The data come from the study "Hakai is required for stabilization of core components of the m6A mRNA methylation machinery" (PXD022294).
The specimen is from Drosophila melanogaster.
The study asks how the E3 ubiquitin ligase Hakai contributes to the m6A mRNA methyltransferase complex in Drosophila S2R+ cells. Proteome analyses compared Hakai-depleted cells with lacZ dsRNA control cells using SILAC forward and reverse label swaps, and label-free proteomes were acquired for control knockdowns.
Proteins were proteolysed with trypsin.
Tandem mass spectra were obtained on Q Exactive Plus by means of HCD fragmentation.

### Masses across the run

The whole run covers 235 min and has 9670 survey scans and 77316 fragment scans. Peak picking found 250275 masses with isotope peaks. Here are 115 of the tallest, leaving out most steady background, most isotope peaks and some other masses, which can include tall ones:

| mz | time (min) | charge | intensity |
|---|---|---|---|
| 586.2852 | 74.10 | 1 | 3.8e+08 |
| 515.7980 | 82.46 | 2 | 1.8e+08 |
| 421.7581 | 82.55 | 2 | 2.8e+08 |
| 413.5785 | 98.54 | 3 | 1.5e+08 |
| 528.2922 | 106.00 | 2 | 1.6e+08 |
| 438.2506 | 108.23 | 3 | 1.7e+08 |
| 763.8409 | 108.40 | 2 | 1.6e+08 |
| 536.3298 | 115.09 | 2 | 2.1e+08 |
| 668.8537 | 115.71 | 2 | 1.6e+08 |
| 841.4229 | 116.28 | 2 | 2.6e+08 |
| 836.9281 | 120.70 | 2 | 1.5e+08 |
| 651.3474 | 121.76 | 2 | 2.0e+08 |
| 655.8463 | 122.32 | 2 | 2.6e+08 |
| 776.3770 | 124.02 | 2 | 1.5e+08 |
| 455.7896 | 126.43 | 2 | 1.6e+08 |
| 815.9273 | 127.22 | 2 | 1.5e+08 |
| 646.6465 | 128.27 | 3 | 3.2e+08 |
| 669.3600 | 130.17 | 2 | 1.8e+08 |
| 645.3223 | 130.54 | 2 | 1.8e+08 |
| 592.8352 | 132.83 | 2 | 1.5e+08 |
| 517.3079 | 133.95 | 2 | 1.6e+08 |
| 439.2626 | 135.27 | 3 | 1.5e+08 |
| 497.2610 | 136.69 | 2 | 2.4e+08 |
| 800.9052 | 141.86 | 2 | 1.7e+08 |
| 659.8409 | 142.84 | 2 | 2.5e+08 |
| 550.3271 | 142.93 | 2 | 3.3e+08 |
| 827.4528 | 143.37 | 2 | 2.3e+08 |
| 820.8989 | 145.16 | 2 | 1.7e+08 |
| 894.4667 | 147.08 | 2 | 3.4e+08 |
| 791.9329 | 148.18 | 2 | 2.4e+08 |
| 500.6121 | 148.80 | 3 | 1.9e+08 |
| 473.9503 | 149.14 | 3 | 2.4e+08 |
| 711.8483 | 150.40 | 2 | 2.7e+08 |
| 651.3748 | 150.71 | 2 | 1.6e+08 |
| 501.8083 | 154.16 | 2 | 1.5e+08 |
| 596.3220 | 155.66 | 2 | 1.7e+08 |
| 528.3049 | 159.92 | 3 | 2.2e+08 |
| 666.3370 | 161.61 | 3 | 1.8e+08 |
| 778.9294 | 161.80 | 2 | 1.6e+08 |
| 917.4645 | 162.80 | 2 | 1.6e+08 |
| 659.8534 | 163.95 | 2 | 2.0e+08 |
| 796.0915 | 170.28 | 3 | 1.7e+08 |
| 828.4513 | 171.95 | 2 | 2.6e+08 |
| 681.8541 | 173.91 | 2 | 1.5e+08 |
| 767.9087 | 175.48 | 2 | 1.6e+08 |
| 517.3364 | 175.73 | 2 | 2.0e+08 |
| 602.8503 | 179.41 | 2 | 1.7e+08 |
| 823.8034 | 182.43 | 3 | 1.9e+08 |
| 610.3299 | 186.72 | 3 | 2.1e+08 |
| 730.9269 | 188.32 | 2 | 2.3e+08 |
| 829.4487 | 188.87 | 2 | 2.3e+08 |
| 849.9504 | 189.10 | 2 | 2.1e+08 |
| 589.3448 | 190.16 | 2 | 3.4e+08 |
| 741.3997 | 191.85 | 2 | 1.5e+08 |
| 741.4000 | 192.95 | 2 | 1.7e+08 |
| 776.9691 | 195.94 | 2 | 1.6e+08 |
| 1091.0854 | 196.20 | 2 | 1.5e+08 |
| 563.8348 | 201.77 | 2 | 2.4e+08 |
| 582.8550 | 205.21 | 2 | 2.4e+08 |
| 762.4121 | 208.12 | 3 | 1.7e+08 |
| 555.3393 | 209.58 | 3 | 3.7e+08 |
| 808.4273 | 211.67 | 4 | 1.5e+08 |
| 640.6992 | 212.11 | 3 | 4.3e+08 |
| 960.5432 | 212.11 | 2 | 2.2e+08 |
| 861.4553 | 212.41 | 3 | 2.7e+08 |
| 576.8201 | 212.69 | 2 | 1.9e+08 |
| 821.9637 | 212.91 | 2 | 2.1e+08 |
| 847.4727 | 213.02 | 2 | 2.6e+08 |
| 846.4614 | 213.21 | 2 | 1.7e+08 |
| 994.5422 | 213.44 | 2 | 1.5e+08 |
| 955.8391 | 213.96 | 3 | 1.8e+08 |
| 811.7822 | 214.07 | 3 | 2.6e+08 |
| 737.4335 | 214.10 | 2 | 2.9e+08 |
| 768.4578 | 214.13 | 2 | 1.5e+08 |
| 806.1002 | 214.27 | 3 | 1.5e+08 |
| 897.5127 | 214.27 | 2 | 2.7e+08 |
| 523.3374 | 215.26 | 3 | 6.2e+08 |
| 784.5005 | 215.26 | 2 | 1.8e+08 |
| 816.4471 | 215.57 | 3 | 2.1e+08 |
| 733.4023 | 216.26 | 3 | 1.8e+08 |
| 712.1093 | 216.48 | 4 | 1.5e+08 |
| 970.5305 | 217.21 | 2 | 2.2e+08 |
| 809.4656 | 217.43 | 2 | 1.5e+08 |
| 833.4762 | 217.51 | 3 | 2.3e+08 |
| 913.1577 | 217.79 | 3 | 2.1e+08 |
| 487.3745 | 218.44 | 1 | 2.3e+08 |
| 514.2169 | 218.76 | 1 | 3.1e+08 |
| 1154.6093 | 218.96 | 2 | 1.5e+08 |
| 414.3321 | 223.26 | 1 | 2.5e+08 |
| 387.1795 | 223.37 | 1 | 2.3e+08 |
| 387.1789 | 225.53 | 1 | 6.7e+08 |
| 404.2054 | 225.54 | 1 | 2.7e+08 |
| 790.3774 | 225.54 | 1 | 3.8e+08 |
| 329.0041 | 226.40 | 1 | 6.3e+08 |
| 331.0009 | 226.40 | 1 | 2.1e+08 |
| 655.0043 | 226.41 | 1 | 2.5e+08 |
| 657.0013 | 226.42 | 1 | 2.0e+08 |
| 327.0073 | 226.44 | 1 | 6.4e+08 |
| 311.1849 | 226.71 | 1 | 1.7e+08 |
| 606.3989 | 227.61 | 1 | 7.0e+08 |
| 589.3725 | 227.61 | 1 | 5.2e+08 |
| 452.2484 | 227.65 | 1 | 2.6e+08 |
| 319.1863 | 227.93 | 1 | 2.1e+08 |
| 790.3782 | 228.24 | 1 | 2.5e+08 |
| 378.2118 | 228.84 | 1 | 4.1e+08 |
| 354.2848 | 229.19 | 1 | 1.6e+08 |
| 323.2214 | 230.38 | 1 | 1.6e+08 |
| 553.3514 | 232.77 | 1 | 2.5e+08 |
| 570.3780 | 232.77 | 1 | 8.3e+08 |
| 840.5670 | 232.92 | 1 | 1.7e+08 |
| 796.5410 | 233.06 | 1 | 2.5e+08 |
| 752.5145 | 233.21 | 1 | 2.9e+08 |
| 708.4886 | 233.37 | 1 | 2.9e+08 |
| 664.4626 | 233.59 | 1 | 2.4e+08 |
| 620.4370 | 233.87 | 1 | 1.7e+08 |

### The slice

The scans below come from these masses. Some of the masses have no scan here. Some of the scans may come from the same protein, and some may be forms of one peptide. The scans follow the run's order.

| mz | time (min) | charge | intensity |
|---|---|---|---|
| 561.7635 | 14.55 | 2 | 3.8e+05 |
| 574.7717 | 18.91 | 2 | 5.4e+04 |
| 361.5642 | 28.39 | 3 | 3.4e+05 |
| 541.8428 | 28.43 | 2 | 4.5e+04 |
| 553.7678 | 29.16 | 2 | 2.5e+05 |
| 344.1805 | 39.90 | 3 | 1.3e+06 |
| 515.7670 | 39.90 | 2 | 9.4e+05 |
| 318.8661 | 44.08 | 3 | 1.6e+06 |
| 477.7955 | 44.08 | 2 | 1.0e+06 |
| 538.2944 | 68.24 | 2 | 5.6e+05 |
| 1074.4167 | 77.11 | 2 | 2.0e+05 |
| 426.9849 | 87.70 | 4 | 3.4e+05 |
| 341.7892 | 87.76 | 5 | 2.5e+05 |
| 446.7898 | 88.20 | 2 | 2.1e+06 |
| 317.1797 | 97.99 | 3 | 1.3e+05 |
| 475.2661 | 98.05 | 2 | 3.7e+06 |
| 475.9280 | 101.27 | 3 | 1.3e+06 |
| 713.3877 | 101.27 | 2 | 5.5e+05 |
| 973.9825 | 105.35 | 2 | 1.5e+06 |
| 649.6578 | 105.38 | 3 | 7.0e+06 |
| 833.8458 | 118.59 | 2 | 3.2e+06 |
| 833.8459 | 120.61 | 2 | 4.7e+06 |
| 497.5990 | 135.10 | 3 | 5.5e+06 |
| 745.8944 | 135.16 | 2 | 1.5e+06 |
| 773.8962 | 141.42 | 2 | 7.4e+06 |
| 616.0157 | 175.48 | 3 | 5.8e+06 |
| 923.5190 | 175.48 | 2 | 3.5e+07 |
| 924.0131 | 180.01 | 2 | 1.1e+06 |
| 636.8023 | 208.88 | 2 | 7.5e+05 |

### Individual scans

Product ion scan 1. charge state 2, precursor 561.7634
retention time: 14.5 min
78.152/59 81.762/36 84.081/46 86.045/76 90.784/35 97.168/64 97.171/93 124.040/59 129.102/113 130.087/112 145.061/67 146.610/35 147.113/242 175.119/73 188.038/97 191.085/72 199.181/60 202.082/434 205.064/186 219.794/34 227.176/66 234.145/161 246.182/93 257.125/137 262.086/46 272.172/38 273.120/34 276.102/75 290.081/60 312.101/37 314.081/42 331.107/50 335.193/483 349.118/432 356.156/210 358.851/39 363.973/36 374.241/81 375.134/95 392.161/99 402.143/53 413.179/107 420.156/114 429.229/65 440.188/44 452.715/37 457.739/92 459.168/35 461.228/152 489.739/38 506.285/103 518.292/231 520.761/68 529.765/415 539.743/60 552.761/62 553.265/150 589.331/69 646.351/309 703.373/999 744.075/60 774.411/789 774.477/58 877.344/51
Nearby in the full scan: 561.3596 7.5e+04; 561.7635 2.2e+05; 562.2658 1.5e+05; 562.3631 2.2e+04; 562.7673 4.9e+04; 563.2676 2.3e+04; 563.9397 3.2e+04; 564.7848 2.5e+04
Ions assigned: 147.113 y1 | 246.182 y2 | 374.241 y4 | 518.292 y6 | 589.331 y7 | 646.351 y8 | 703.373 y9 | 774.411 y10 | 461.228 y11^2+ | 489.739 y12^2+ | 145.061 b2 | 202.082 b3 | 349.118 b4 | 420.156 b5 | 877.344 b12 | 129.102 y1-H2O | 130.087 y1-NH3 | 429.229 y11-CH4SO^2+ | 452.715 y11-NH3^2+ | 457.739 y12-CH4SO^2+ | 331.107 b4-H2O | 356.156 b5-CH4SO | 402.143 b5-H2O | 413.179 b6-CH4SO | 459.168 b6-H2O | 392.161 a5 | 529.765 p-CH4SO^2+ | 552.761 p-H2O^2+ | 205.064 internal GM[+15.9949] | 257.125 internal AGGA | 262.086 internal GGM[+15.9949] | 273.120 internal GAGS | 276.102 internal GM[+15.9949]A | 84.081 K-NH3 immonium
Suggested sequence: SGGM[+15.9949]AGGAGSGAVK (99%)
From: Rabconnectin-3A (Rbcn-3A, Q9W425)

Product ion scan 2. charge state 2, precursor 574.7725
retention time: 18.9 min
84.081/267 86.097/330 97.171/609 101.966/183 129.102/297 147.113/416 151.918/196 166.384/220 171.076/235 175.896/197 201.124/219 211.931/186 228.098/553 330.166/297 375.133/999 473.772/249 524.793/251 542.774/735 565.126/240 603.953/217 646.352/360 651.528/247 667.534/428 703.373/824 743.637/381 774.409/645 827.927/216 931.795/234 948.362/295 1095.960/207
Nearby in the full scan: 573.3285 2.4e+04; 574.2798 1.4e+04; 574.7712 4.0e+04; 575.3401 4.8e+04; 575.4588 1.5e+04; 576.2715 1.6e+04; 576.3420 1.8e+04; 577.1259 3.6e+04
Ions assigned: 147.113 y1 | 646.352 y8 | 703.373 y9 | 774.409 y10 | 171.076 b2 | 228.098 b3 | 375.133 b4 | 129.102 y1-H2O | 542.774 p-CH4SO^2+ | 84.081 K-NH3 immonium
Suggested sequence: [+26.0157]-SGGM[+15.9949]AGGAGSGAVK (40%)
From: Rabconnectin-3A (Rbcn-3A, Q9W425), if the peptide is right

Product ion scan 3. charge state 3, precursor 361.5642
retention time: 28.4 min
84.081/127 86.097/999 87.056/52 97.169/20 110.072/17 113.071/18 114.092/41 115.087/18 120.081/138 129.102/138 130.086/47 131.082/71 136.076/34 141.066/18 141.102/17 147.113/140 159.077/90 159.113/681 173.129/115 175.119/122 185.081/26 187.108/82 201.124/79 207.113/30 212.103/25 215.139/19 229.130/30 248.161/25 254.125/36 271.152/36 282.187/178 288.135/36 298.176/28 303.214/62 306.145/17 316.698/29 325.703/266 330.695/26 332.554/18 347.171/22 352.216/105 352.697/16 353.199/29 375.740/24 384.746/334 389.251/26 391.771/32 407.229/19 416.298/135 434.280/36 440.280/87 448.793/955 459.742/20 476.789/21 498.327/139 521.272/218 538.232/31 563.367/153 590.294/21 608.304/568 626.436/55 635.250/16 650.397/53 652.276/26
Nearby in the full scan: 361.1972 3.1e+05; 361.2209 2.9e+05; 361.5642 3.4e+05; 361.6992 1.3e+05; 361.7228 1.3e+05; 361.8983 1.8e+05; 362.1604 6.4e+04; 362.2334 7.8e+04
Ions assigned: 147.113 y1 | 303.214 y2 | 416.298 y3 | 626.436 y5 | 391.771 y6^2+ | 448.793 y7^2+ | 498.327 y8^2+ | 332.554 y8^3+ | 187.108 b2 | 229.130 b4^2+ | 129.102 y1-H2O | 130.086 y1-NH3 | 440.280 y7-NH3^2+ | 159.113 a2 | 271.152 internal NR | 84.081 K-NH3 immonium | 86.097 L/I immonium | 87.056 N immonium
Suggested sequence: SVNRPILRK (99%)
From: Rabconnectin-3A (Rbcn-3A, Q9W425)

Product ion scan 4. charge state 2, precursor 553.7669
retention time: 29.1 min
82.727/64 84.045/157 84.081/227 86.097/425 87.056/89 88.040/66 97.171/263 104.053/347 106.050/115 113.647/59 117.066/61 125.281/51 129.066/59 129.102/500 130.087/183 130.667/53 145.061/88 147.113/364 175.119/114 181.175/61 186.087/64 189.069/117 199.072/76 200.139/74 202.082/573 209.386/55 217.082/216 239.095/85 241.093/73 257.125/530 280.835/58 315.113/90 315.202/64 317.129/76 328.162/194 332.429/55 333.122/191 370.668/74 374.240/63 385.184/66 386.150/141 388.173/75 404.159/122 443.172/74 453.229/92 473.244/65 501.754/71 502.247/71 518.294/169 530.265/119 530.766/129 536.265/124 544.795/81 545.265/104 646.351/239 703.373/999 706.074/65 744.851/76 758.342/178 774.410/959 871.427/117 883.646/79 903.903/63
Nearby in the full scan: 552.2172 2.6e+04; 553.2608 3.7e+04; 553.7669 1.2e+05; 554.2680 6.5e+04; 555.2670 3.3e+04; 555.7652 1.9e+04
Against scan 1, this peptide measures about 15.99 Da lighter. Shared peaks include scan 1's b2, b3, y1, y4, y6, y8, y9 and y10. Moved by the same mass, divided by the ion's charge: scan 1's b4 to 333.122, b5 to 404.159, y11^2+ to 453.229.
Ions assigned: 147.113 y1 | 374.240 y4 | 518.294 y6 | 646.351 y8 | 703.373 y9 | 774.410 y10 | 453.229 y11^2+ | 145.061 b2 | 202.082 b3 | 333.122 b4 | 404.159 b5 | 129.102 y1-H2O | 130.087 y1-NH3 | 315.113 b4-H2O | 386.150 b5-H2O | 443.172 b6-H2O | 117.066 a2 | 129.066 internal AG | 186.087 internal AGG | 189.069 internal GM | 257.125 internal AGGA | 317.129 internal GGMA | 84.081 K-NH3 immonium | 104.053 M immonium
Suggested sequence: SGGMAGGAGSGAVK (99%)
From: Rabconnectin-3A (Rbcn-3A, Q9W425)

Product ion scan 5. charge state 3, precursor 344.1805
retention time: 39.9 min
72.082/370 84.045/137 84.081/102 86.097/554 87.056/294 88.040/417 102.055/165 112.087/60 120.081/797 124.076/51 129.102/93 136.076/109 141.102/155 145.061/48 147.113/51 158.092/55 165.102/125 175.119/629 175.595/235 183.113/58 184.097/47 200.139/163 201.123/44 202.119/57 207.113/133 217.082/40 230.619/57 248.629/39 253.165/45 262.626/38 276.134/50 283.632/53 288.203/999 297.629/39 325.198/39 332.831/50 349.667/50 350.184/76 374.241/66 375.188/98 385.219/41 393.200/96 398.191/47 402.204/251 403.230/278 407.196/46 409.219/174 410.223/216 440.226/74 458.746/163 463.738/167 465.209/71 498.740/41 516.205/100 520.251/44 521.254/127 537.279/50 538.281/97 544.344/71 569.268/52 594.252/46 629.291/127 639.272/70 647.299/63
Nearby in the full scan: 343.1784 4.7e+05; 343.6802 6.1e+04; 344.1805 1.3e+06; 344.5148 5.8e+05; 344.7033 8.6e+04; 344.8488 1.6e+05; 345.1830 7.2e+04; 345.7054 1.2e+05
Ions assigned: 175.119 y1 | 288.203 y2 | 403.230 y3 | 202.119 y3^2+ | 647.299 y5 | 402.204 y6^2+ | 458.746 y7^2+ | 158.092 y1-NH3 | 385.219 y3-H2O | 629.291 y5-H2O | 393.200 y6-H2O^2+ | 87.056 a1 | 200.139 a2 | 516.205 internal RDED | 84.045 E-H2O immonium | 86.097 L/I immonium | 88.040 D immonium | 102.055 E immonium | 112.087 R-NH3 immonium
Suggested sequence: NLRDEDLR (99%)
From: Rabconnectin-3A (Rbcn-3A, Q9W425)

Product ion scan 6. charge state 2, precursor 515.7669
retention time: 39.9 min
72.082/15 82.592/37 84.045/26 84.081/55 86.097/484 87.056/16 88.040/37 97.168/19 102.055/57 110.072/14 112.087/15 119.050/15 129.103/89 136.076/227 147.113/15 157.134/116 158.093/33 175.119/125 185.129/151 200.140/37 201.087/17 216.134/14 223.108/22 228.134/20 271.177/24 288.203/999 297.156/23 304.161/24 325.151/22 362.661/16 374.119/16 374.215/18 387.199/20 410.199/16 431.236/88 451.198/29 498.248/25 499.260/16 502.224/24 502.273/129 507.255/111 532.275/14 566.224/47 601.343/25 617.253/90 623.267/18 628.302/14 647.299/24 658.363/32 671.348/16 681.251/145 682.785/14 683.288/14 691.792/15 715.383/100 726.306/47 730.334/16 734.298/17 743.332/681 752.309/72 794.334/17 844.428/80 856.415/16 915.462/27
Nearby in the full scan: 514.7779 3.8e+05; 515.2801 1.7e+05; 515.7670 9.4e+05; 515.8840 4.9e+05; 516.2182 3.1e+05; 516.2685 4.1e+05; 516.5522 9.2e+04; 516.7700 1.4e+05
The same neutral mass as scan 5, at another charge and at about the same time. Shared peaks include that scan's y1, y2 and y5.
Ions assigned: 175.119 y1 | 288.203 y2 | 532.275 y4 | 647.299 y5 | 228.134 b2 | 499.260 b4 | 628.302 b5 | 743.332 b6 | 856.415 b7 | 158.093 y1-NH3 | 271.177 y2-NH3 | 726.306 b6-NH3 | 87.056 a1 | 200.140 a2 | 507.255 p-NH3^2+ | 84.045 E-H2O immonium | 86.097 L/I immonium | 88.040 D immonium | 102.055 E immonium | 112.087 R-NH3 immonium
Suggested sequence: NLRDEDLR (99%)
From: Rabconnectin-3A (Rbcn-3A, Q9W425)

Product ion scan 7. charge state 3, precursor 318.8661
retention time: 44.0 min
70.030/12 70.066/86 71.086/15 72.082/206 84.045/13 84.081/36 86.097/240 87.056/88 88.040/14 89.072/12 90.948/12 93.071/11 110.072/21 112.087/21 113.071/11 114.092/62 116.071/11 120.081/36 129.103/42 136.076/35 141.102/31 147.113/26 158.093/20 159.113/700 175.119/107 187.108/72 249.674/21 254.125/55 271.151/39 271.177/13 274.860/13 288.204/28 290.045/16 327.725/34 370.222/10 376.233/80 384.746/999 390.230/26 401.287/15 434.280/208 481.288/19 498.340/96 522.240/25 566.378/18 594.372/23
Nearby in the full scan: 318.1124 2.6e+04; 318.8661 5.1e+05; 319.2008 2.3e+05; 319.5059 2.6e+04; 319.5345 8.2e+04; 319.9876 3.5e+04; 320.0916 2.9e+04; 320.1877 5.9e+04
Against scan 3, the neutral mass is about 128.09 Da lighter. The peaks in common include that scan's b2. Shifted by that mass, divided by the ion's charge: scan 3's y2 to 175.119 (y1 here), y3 to 288.204 (y2 here), y5 to 498.340 (y4 here), y6^2+ to 327.725 (y5^2+ here), y7^2+ to 384.746 (y6^2+ here).
Ions assigned: 175.119 y1 | 288.204 y2 | 401.287 y3 | 498.340 y4 | 249.674 y4^2+ | 327.725 y5^2+ | 384.746 y6^2+ | 434.280 y7^2+ | 187.108 b2 | 158.093 y1-NH3 | 271.177 y2-NH3 | 376.233 y6-NH3^2+ | 159.113 a2 | 271.151 internal NR | 370.222 internal VNR | 481.288 internal NRPI | 70.066 P immonium | 72.082 V immonium | 86.097 L/I immonium | 87.056 N immonium | 112.087 R-NH3 immonium
Suggested sequence: SVNRPILR (99%)
From: Rabconnectin-3A (Rbcn-3A, Q9W425)

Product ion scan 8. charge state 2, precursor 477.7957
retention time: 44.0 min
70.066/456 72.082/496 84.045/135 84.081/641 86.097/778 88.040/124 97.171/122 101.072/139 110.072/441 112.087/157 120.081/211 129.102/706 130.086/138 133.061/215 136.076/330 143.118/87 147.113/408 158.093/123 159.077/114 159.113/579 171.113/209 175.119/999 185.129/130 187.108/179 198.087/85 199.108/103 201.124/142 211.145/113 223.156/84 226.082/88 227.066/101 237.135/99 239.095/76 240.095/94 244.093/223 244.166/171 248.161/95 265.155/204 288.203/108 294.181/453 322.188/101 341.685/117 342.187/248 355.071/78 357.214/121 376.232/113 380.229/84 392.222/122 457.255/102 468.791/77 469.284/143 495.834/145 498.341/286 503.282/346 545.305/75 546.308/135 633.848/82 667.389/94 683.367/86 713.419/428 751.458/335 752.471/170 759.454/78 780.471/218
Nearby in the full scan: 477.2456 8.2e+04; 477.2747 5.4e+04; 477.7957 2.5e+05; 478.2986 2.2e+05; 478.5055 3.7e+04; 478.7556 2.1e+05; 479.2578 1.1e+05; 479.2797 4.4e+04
The same neutral mass as scan 7, at another charge and at about the same time. Shared peaks include scan 7's b2, y1, y2 and y4.
Ions assigned: 175.119 y1 | 288.203 y2 | 498.341 y4 | 187.108 b2 | 457.255 b4 | 667.389 b6 | 780.471 b7 | 158.093 y1-NH3 | 751.458 y6-NH3 | 376.232 y6-NH3^2+ | 159.113 a2 | 468.791 p-H2O^2+ | 469.284 p-NH3^2+ | 70.066 P immonium | 72.082 V immonium | 86.097 L/I immonium | 112.087 R-NH3 immonium
Suggested sequence: SVNRPILR (85%)
From: Rabconnectin-3A (Rbcn-3A, Q9W425)

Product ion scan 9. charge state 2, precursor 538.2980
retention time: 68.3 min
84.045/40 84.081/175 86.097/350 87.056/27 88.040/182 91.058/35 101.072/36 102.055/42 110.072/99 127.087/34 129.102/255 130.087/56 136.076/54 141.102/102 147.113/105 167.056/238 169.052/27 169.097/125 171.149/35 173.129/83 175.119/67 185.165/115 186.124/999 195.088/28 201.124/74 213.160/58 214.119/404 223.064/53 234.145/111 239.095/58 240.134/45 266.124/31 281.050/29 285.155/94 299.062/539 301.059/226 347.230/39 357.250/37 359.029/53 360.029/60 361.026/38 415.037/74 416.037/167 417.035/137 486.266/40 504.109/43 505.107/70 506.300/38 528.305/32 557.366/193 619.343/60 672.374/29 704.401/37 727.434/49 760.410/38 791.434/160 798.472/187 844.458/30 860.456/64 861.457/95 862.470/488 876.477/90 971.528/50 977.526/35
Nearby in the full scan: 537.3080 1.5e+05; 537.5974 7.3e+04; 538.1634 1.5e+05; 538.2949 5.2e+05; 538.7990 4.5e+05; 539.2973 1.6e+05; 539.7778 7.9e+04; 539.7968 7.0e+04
Ions assigned: 147.113 y1 | 234.145 y2 | 347.230 y3 | 557.366 y5 | 704.401 y6 | 791.434 y7 | 862.470 y8 | 214.119 b2 | 285.155 b3 | 129.102 y1-H2O | 130.087 y1-NH3 | 727.434 y7-CH4SO | 798.472 y8-CH4SO | 844.458 y8-H2O | 87.056 a1 | 186.124 a2 | 173.129 internal IS-CO | 201.124 internal IS | 84.081 K-NH3 immonium | 86.097 L/I immonium
Suggested sequence: NVASM[+15.9949]PLISK (90%)
From: Rabconnectin-3A (Rbcn-3A, Q9W425)

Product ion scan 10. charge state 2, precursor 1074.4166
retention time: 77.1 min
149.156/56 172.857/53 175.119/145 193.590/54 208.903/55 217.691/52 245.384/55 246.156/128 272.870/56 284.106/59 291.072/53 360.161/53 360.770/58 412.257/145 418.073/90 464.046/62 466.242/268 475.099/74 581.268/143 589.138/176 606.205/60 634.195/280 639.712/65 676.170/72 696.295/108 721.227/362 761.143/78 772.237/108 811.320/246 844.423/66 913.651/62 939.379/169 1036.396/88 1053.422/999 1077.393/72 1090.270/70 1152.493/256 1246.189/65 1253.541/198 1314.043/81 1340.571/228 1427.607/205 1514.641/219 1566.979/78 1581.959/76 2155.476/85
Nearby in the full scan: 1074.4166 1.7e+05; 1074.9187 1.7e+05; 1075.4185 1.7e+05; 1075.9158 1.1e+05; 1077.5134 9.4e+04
Ions assigned: 175.119 y1 | 246.156 y2 | 466.242 y4 | 581.268 y5 | 696.295 y6 | 811.320 y7 | 939.379 y8 | 1053.422 y9 | 1152.493 y10 | 1253.541 y11 | 1340.571 y12 | 1427.607 y13 | 1514.641 y14 | 634.195 b5 | 721.227 b6 | 1036.396 y9-NH3 | 1077.393 b10-H2O | 606.205 a5
Suggested sequence: C[+125.0477]M[+15.9949]SGNSSSTVNQDDDGYAR (99%)
From: Rabconnectin-3A (Rbcn-3A, Q9W425)

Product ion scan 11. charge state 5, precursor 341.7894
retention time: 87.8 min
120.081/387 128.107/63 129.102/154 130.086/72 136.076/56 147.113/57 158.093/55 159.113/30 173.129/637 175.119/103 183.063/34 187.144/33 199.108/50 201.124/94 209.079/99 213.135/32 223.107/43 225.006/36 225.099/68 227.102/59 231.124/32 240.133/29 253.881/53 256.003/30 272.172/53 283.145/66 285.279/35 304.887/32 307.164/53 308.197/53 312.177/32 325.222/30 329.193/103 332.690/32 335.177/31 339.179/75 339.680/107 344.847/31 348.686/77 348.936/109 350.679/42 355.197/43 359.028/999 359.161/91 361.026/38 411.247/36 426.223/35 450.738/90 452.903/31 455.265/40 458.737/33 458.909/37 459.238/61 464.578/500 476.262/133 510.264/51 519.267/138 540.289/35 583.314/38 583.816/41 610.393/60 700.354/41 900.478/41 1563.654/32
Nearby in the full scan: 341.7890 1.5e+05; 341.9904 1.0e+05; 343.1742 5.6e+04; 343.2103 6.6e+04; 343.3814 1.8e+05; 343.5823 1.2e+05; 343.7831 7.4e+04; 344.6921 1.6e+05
Ions assigned: 175.119 y1 | 272.172 y2 | 329.193 y3 | 476.262 y4 | 307.164 y5^2+ | 700.354 y6 | 350.679 y6^2+ | 450.738 y8^2+ | 519.267 y9^2+ | 583.314 y10^2+ | 464.578 y12^3+ | 201.124 b2 | 158.093 y1-NH3 | 459.238 y4-NH3 | 510.264 y9-H2O^2+ | 173.129 a2 | 199.108 internal PE-CO | 225.099 internal HS | 227.102 internal PE | 355.197 internal PEK | 120.081 F immonium | 583.816 y10^2+ iso1
Suggested sequence: LSLPEKHSISHFGPR (99%)
From: Rabconnectin-3A (Rbcn-3A, Q9W425)

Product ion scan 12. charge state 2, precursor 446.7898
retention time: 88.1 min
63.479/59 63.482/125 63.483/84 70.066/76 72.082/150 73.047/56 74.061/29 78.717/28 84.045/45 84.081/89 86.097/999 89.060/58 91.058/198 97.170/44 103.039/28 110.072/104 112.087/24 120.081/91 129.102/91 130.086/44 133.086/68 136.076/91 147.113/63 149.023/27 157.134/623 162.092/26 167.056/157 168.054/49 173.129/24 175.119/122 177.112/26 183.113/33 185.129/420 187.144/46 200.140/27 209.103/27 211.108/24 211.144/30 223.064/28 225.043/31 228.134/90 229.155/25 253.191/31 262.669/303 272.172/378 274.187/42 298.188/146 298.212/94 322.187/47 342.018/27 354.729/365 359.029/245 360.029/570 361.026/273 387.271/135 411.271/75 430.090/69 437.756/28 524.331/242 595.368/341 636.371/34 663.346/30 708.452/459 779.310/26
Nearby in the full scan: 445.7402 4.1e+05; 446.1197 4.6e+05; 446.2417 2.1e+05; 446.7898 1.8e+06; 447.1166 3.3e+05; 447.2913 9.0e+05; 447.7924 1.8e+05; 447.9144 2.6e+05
Ions assigned: 175.119 y1 | 274.187 y2 | 387.271 y3 | 524.331 y4 | 262.669 y4^2+ | 595.368 y5 | 298.188 y5^2+ | 708.452 y6 | 354.729 y6^2+ | 411.271 y7^2+ | 185.129 b2 | 298.212 b3 | 157.134 a2 | 209.103 internal AH | 322.187 internal LAH | 72.082 V immonium | 86.097 L/I immonium | 110.072 H immonium | 112.087 R-NH3 immonium
Suggested sequence: AILAHLVR (99%)
From: Rabconnectin-3A (Rbcn-3A, Q9W425)

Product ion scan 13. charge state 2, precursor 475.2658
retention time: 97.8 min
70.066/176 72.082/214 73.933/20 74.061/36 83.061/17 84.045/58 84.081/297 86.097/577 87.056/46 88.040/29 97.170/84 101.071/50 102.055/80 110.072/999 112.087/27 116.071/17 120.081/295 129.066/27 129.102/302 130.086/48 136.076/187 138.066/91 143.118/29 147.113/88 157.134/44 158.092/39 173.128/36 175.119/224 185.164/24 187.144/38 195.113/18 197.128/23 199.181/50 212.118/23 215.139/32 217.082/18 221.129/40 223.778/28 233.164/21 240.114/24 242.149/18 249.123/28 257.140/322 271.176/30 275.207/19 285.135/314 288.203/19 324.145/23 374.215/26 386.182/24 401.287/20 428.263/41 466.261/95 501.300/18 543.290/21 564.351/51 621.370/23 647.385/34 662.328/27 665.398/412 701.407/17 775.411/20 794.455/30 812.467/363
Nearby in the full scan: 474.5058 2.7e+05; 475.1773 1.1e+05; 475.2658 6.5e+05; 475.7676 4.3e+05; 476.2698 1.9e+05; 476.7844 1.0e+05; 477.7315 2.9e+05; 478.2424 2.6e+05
Ions assigned: 175.119 y1 | 288.203 y2 | 401.287 y3 | 564.351 y4 | 665.398 y5 | 812.467 y6 | 285.135 b2 | 386.182 b3 | 662.328 b5 | 775.411 b6 | 158.092 y1-NH3 | 271.176 y2-NH3 | 647.385 y5-H2O | 794.455 y6-H2O | 257.140 a2 | 466.261 p-H2O^2+ | 221.129 internal FT-CO | 249.123 internal FT | 74.061 T immonium | 86.097 L/I immonium | 110.072 H immonium | 112.087 R-NH3 immonium | 120.081 F immonium | 136.076 Y immonium
Suggested sequence: HFTYLLR (99%)
From: Rabconnectin-3A (Rbcn-3A, Q9W425)

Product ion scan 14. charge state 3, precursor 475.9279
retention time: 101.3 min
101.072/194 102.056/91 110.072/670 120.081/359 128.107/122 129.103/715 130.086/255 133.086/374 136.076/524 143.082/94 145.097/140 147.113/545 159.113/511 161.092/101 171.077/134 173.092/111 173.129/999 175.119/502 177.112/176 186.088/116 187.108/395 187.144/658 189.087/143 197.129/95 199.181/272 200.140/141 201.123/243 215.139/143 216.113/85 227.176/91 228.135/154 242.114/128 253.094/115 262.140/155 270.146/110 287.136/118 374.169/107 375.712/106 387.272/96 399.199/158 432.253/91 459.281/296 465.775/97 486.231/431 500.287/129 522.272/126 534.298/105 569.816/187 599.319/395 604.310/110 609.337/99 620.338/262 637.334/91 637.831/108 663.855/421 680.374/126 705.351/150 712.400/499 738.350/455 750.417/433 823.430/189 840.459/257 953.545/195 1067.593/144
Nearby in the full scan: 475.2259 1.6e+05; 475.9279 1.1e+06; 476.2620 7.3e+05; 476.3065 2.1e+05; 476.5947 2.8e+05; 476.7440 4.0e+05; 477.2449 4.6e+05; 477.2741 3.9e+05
Ions assigned: 147.113 y1 | 262.140 y2 | 399.199 y3 | 486.231 y4 | 599.319 y5 | 712.400 y6 | 840.459 y7 | 953.545 y8 | 1067.593 y9 | 534.298 y9^2+ | 569.816 y10^2+ | 620.338 y11^2+ | 663.855 y12^2+ | 187.108 b2 | 129.103 y1-H2O | 130.086 y1-NH3 | 823.430 y7-NH3 | 270.146 b3-H2O | 159.113 a2 | 287.136 internal TAN | 374.169 internal STAN | 101.072 Q immonium | 110.072 H immonium
Suggested sequence: VSTANLQLLSHDK (99%)
From: Rabconnectin-3A (Rbcn-3A, Q9W425)

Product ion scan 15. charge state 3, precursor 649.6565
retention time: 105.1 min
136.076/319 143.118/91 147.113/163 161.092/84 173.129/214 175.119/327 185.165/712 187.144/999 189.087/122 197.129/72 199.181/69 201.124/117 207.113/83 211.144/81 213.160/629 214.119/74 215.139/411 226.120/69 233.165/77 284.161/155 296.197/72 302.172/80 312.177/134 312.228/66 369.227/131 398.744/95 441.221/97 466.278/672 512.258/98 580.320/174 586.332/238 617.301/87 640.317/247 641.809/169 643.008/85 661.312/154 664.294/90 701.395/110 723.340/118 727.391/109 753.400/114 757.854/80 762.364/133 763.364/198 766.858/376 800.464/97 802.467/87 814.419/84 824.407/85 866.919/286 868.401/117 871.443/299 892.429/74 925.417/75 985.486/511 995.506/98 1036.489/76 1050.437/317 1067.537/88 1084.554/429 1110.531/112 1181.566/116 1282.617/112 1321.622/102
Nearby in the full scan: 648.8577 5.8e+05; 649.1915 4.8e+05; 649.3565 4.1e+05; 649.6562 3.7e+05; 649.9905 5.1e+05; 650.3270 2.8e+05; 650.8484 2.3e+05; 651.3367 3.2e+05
Ions assigned: 175.119 y1 | 312.177 y2 | 441.221 y3 | 512.258 y4 | 640.317 y5 | 753.400 y6 | 995.506 y8 | 1110.531 y9 | 1181.566 y10 | 1282.617 y11 | 641.809 y11^2+ | 723.340 y12^2+ | 766.858 y13^2+ | 866.919 y15^2+ | 215.139 b2 | 302.172 b3 | 757.854 y13-H2O^2+ | 197.129 b2-H2O | 284.161 b3-H2O | 187.144 a2 | 136.076 Y immonium
Suggested sequence: TLSISYTADQNIQAEHR (99%)
From: Rabconnectin-3A (Rbcn-3A, Q9W425)

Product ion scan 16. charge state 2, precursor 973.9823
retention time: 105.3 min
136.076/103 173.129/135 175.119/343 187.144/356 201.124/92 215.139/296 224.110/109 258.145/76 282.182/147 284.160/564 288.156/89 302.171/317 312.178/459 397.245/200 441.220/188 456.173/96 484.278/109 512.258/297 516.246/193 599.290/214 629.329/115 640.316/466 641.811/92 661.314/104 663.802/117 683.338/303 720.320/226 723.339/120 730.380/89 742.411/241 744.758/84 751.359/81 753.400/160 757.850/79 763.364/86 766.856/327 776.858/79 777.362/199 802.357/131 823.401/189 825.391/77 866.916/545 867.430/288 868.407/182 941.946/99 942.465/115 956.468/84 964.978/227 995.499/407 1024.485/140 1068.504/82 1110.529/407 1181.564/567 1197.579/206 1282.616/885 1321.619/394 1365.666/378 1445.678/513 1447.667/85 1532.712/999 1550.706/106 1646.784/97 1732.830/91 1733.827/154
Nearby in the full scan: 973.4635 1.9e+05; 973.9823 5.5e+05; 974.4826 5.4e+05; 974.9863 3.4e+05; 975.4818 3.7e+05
Same neutral mass as scan 15, at another charge and at about the same time. Recurring here: that scan's y8, y9, y10, y11, y11^2+, y12^2+, y13^2+ and y15^2+.
Ions assigned: 175.119 y1 | 312.178 y2 | 441.220 y3 | 512.258 y4 | 640.316 y5 | 753.400 y6 | 995.499 y8 | 1110.529 y9 | 1181.564 y10 | 1282.616 y11 | 641.811 y11^2+ | 1445.678 y12 | 723.339 y12^2+ | 1532.712 y13 | 766.856 y13^2+ | 823.401 y14^2+ | 1732.830 y15 | 866.916 y15^2+ | 215.139 b2 | 302.171 b3 | 757.850 y13-H2O^2+ | 284.160 b3-H2O | 397.245 b4-H2O | 484.278 b5-H2O | 187.144 a2 | 964.978 p-H2O^2+ | 173.129 internal LS-CO | 201.124 internal LS | 288.156 internal SIS | 136.076 Y immonium | 1733.827 y15 iso1
Suggested sequence: TLSISYTADQNIQAEHR (99%)
From: Rabconnectin-3A (Rbcn-3A, Q9W425)

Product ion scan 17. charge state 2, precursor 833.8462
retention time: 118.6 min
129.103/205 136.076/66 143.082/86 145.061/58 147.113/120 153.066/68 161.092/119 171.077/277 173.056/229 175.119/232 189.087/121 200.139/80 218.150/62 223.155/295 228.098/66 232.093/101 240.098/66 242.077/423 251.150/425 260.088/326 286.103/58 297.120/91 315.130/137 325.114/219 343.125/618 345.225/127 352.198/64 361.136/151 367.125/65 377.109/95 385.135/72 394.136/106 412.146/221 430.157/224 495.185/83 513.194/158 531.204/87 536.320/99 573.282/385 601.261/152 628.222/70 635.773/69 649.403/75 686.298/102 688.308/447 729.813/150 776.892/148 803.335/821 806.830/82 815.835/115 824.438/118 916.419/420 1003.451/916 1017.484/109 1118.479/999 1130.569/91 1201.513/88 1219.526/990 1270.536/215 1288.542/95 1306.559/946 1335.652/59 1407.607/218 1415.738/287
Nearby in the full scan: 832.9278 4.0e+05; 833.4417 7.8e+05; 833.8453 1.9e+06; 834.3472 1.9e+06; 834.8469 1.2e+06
Ions assigned: 175.119 y1 | 345.225 y3 | 573.282 y4 | 688.308 y5 | 803.335 y6 | 916.419 y7 | 1003.451 y8 | 1118.479 y9 | 1219.526 y10 | 1306.559 y11 | 1407.607 y12 | 173.056 b2 | 260.088 b3 | 361.136 b4 | 1201.513 y10-H2O | 601.261 y10-H2O^2+ | 1288.542 y11-H2O | 242.077 b3-H2O | 343.125 b4-H2O | 430.157 b5-H2O | 531.204 b6-H2O | 145.061 a2 | 232.093 a3 | 161.092 internal ST-CO | 171.077 internal ST-H2O | 189.087 internal ST
Suggested sequence: DGSTSTDSLDDC[+125.0477]GLR (99%)
From: Rabconnectin-3A (Rbcn-3A, Q9W425)
Another precursor seems to contribute: HLTALLAENEQDLAK (2+), giving 147.113 y1 | 218.150 y2 | 251.150 b2 | 352.198 b3 | 536.320 b5 | 649.403 b6 | 1017.484 y9 | 1130.569 y10 | 1335.652 b12 | 1415.738 y13

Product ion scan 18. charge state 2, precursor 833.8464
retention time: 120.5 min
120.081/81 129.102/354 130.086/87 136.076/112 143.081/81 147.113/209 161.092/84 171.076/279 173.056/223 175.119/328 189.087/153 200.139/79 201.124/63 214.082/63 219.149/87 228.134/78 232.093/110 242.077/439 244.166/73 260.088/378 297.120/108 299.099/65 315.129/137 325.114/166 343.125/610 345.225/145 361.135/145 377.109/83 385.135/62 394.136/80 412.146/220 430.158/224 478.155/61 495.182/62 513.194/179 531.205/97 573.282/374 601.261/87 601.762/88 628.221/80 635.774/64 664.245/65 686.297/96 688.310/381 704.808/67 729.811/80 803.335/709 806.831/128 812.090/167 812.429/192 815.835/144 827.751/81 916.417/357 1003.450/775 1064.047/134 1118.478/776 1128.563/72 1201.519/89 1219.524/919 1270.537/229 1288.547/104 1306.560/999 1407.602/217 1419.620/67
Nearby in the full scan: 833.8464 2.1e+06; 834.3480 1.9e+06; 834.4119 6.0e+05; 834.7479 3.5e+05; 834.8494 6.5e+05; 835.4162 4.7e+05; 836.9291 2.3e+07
Same precursor as scan 17, but 2 min later. The peaks in common include scan 17's y5, y6, y7, y8, y9, y10, y11 and y12.
Ions assigned: 175.119 y1 | 345.225 y3 | 573.282 y4 | 688.310 y5 | 803.335 y6 | 916.417 y7 | 1003.450 y8 | 1118.478 y9 | 1219.524 y10 | 1306.560 y11 | 1407.602 y12 | 173.056 b2 | 260.088 b3 | 361.135 b4 | 664.245 b7 | 1201.519 y10-H2O | 601.261 y10-H2O^2+ | 1288.547 y11-H2O | 242.077 b3-H2O | 343.125 b4-H2O | 430.158 b5-H2O | 531.205 b6-H2O | 232.093 a3 | 161.092 internal ST-CO | 171.076 internal ST-H2O | 189.087 internal ST | 201.124 internal SL | 601.762 y10-H2O^2+ iso1
Suggested sequence: DGSTSTDSLDDC[+125.0477]GLR (99%)
From: Rabconnectin-3A (Rbcn-3A, Q9W425)

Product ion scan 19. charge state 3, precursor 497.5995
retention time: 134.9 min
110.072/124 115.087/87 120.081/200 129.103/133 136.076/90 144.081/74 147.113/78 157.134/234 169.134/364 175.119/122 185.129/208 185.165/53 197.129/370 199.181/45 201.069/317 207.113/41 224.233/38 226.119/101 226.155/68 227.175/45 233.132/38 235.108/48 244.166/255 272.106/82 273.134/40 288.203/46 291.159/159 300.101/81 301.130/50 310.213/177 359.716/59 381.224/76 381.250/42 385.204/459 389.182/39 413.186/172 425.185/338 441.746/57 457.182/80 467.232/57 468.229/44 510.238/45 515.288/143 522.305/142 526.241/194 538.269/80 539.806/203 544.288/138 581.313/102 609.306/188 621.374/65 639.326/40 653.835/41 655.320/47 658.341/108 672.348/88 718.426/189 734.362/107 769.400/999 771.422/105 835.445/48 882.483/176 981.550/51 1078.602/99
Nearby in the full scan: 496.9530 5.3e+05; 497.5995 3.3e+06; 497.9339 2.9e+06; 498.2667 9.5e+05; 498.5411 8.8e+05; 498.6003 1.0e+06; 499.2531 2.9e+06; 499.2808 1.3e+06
Ions assigned: 147.113 y1 | 244.166 y2 | 381.224 y3 | 544.288 y4 | 672.348 y5 | 769.400 y6 | 385.204 y6^2+ | 882.483 y7 | 441.746 y7^2+ | 981.550 y8 | 1078.602 y9 | 539.806 y9^2+ | 653.835 y10^2+ | 185.129 b2 | 413.186 b3 | 510.238 b4 | 609.306 b5 | 129.103 y1-H2O | 226.155 y2-H2O | 655.320 y5-NH3 | 157.134 a2 | 581.313 a5 | 169.134 internal PV-CO | 197.129 internal PV | 226.119 internal PQ | 272.106 internal AC[+125.0477]-CO | 273.134 internal YH-CO | 300.101 internal AC[+125.0477] | 301.130 internal YH | 310.213 internal PVL | 389.182 internal PQY | 425.185 internal C[+125.0477]PV | 526.241 internal PQYH | 538.269 internal C[+125.0477]PVL | 110.072 H immonium | 136.076 Y immonium
Suggested sequence: IAC[+125.0477]PVLPQYHPK (99%)
From: Rabconnectin-3A (Rbcn-3A, Q9W425)
Another precursor seems to contribute: KTGEEILPVYLAR (3+), giving 175.119 y1 | 522.305 y4 | 621.374 y5 | 658.341 b6 | 718.426 y6 | 771.422 b7

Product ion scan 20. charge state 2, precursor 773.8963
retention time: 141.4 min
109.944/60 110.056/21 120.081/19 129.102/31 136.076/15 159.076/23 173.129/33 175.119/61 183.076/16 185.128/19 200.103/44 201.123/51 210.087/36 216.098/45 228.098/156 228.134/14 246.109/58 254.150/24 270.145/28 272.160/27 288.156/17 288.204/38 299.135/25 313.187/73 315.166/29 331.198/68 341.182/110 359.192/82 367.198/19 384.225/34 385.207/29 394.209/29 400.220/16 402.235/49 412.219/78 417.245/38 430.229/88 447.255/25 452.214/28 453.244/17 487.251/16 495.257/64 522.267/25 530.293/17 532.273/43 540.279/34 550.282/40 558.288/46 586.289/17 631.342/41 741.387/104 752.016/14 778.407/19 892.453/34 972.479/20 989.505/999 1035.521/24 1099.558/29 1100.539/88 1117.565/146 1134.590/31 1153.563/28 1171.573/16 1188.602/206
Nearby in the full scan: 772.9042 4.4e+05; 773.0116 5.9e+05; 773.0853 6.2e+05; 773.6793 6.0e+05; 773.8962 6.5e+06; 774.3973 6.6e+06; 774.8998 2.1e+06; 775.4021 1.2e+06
Ions assigned: 175.119 y1 | 288.204 y2 | 417.245 y3 | 532.273 y4 | 631.342 y5 | 778.407 y6 | 892.453 y7 | 989.505 y8 | 495.257 y8^2+ | 1117.565 y9 | 1188.602 y10 | 159.076 b2 | 246.109 b3 | 359.192 b4 | 430.229 b5 | 558.288 b6 | 400.220 y3-NH3 | 972.479 y8-NH3 | 1099.558 y9-H2O | 1100.539 y9-NH3 | 550.282 y9-H2O^2+ | 1171.573 y10-NH3 | 586.289 y10-NH3^2+ | 228.098 b3-H2O | 341.182 b4-H2O | 412.219 b5-H2O | 540.279 b6-H2O | 331.198 a4 | 402.235 a5 | 530.293 a6 | 173.129 internal SL-CO | 185.128 internal LA | 200.103 internal AQ | 201.123 internal SL | 254.150 internal SLA-H2O | 270.145 internal SSL-H2O | 272.160 internal SLA | 288.156 internal SSL | 313.187 internal LAQ | 120.081 F immonium
Suggested sequence: ASSLAQPNFVDEIR (99%)
From: Rabconnectin-3A (Rbcn-3A, Q9W425)

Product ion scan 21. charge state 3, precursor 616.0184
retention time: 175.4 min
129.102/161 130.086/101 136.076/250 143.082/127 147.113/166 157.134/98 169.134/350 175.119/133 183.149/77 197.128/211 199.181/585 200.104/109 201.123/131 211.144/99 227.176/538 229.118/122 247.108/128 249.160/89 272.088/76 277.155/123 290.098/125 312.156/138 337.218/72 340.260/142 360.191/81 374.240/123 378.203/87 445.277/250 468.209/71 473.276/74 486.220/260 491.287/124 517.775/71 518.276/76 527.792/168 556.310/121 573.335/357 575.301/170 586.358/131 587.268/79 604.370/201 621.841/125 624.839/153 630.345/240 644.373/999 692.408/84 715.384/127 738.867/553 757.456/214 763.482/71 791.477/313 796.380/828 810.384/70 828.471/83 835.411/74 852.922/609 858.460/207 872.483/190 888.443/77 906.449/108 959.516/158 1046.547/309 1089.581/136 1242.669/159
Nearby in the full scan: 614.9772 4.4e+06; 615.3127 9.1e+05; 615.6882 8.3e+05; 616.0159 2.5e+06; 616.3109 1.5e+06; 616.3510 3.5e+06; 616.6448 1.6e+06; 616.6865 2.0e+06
Ions assigned: 147.113 y1 | 374.240 y3 | 445.277 y4 | 573.335 y5 | 644.373 y6 | 757.456 y7 | 872.483 y8 | 959.516 y9 | 1046.547 y10 | 1242.669 y12 | 621.841 y12^2+ | 227.176 b2 | 340.260 b3 | 604.370 b5 | 1089.581 b10 | 129.102 y1-H2O | 130.086 y1-NH3 | 556.310 y5-NH3 | 858.460 y16-NH3^2+ | 586.358 b5-H2O | 199.181 a2 | 169.134 internal PV-CO | 197.128 internal PV | 200.104 internal AQ | 201.123 internal DI-CO | 229.118 internal DI | 249.160 internal LY-CO | 272.088 internal SSD-H2O | 277.155 internal LY | 290.098 internal SSD | 360.191 internal LYT-H2O | 378.203 internal LYT | 486.220 internal PVSSD | 491.287 internal LLYT | 136.076 Y immonium
Suggested sequence: ILLYTPVSSDIAQANIK (99%)
From: Rabconnectin-3A (Rbcn-3A, Q9W425)

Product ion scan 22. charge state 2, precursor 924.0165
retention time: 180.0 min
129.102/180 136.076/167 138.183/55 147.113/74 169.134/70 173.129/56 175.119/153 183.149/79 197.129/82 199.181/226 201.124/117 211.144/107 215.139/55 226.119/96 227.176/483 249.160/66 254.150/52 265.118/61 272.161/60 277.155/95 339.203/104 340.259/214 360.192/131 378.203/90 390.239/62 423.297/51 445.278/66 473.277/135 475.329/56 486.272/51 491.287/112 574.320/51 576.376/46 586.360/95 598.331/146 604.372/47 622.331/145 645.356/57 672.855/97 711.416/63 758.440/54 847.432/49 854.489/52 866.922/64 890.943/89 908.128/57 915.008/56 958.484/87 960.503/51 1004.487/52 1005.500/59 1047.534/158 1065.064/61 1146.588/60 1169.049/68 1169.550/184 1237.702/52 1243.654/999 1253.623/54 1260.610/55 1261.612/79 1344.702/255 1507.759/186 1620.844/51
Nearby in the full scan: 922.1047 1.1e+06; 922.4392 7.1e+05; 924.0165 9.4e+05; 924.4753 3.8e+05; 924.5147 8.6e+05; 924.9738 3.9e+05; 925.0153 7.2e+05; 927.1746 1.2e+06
Compared with scan 21, this peptide measures about 0.99 Da heavier. The peaks in common include that scan's b2, b3, b5, y1 and y4. Moved by the same mass: that scan's y5 to 574.320, y6 to 645.356, y7 to 758.440, y9 to 960.503, y10 to 1047.534.
Ions assigned: 147.113 y1 | 445.278 y4 | 574.320 y5 | 645.356 y6 | 758.440 y7 | 960.503 y9 | 1047.534 y10 | 1243.654 y12 | 622.331 y12^2+ | 1344.702 y13 | 672.855 y13^2+ | 1507.759 y14 | 1620.844 y15 | 227.176 b2 | 340.259 b3 | 604.372 b5 | 129.102 y1-H2O | 586.360 b5-H2O | 199.181 a2 | 576.376 a5 | 915.008 p-H2O^2+ | 169.134 internal PV-CO | 197.129 internal PV | 249.160 internal LY-CO | 265.118 internal YT | 277.155 internal LY | 360.192 internal LYT-H2O | 378.203 internal LYT | 390.239 internal LLY | 491.287 internal LLYT | 136.076 Y immonium
Suggested sequence: ILLYTPVSSDIAQ[+0.9840]ANIK (90%)
From: Rabconnectin-3A (Rbcn-3A, Q9W425)

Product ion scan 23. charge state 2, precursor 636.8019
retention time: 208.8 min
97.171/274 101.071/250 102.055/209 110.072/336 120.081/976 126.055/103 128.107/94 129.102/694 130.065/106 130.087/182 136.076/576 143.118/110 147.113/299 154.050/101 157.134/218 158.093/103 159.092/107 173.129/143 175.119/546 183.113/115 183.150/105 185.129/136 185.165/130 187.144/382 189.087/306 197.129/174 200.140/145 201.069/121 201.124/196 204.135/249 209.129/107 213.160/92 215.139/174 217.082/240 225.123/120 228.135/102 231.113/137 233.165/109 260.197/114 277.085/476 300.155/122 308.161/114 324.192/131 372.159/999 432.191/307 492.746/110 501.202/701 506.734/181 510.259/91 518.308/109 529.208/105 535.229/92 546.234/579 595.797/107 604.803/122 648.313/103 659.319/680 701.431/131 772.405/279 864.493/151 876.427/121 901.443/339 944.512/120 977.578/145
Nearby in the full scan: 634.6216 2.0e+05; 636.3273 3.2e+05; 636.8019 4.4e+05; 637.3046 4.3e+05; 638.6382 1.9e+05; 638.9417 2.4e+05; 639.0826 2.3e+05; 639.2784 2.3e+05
Ions assigned: 147.113 y1 | 204.135 y2 | 432.191 y3 | 546.234 y4 | 659.319 y5 | 772.405 y6 | 901.443 y7 | 225.123 b2 | 372.159 b3 | 501.202 b4 | 129.102 y1-H2O | 130.087 y1-NH3 | 529.208 y4-NH3 | 308.161 b3-CH4SO | 197.129 a2 | 604.803 p-CH4SO^2+ | 101.071 Q immonium | 102.055 E immonium
Suggested sequence: [-17.0265]-QLM[+15.9949]ELLNC[+125.0477]GK (99%)
From: Rabconnectin-3A (Rbcn-3A, Q9W425)

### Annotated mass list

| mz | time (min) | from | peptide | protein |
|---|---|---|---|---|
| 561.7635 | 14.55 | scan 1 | SGGM[+15.9949]AGGAGSGAVK | Rbcn-3A |
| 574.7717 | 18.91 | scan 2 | [+26.0157]-SGGM[+15.9949]AGGAGSGAVK (only a guess) | Rbcn-3A, if the peptide is right |
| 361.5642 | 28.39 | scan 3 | SVNRPILRK | Rbcn-3A |
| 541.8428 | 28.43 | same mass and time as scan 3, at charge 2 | SVNRPILRK | Rbcn-3A |
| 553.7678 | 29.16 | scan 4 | SGGMAGGAGSGAVK | Rbcn-3A |
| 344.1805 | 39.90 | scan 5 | NLRDEDLR | Rbcn-3A |
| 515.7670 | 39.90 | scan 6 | NLRDEDLR | Rbcn-3A |
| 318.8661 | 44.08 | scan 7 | SVNRPILR | Rbcn-3A |
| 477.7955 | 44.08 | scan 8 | SVNRPILR | Rbcn-3A |
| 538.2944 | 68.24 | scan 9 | NVASM[+15.9949]PLISK | Rbcn-3A |
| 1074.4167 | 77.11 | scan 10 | C[+125.0477]M[+15.9949]SGNSSSTVNQDDDGYAR | Rbcn-3A |
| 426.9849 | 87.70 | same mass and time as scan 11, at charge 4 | LSLPEKHSISHFGPR | Rbcn-3A |
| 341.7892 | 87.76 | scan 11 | LSLPEKHSISHFGPR | Rbcn-3A |
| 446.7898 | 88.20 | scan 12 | AILAHLVR | Rbcn-3A |
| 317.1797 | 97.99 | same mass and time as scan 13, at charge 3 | HFTYLLR | Rbcn-3A |
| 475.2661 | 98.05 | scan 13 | HFTYLLR | Rbcn-3A |
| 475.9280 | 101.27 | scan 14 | VSTANLQLLSHDK | Rbcn-3A |
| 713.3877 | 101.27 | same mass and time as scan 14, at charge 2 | VSTANLQLLSHDK | Rbcn-3A |
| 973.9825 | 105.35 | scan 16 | TLSISYTADQNIQAEHR | Rbcn-3A |
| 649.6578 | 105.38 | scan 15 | TLSISYTADQNIQAEHR | Rbcn-3A |
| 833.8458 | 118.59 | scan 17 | DGSTSTDSLDDC[+125.0477]GLR | Rbcn-3A |
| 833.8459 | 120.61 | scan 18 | DGSTSTDSLDDC[+125.0477]GLR | Rbcn-3A |
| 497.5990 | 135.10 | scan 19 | IAC[+125.0477]PVLPQYHPK | Rbcn-3A |
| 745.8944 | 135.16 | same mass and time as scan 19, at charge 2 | IAC[+125.0477]PVLPQYHPK | Rbcn-3A |
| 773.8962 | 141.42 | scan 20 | ASSLAQPNFVDEIR | Rbcn-3A |
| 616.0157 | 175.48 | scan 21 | ILLYTPVSSDIAQANIK | Rbcn-3A |
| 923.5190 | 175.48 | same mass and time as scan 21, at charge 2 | ILLYTPVSSDIAQANIK | Rbcn-3A |
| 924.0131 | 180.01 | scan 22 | ILLYTPVSSDIAQ[+0.9840]ANIK | Rbcn-3A |
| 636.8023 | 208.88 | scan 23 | [-17.0265]-QLM[+15.9949]ELLNC[+125.0477]GK | Rbcn-3A |

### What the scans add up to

- Scans 1, 3, 4, 5, 6, 7, 8, 9, 10, 11, 12, 13, 14, 15, 16, 17, 18, 19, 20, 21, 22 and 23: 16 peptides of Rabconnectin-3A (Rbcn-3A, Q9W425). These scans cover residues 1435-1451, 1458-1480, 1548-1555, 1568-1590, 1638-1659, 1665-1691, 1700-1716, 1795-1809, 1859-1887 and 1894-1900 of its 3426 residues. Scan 2 may belong here too.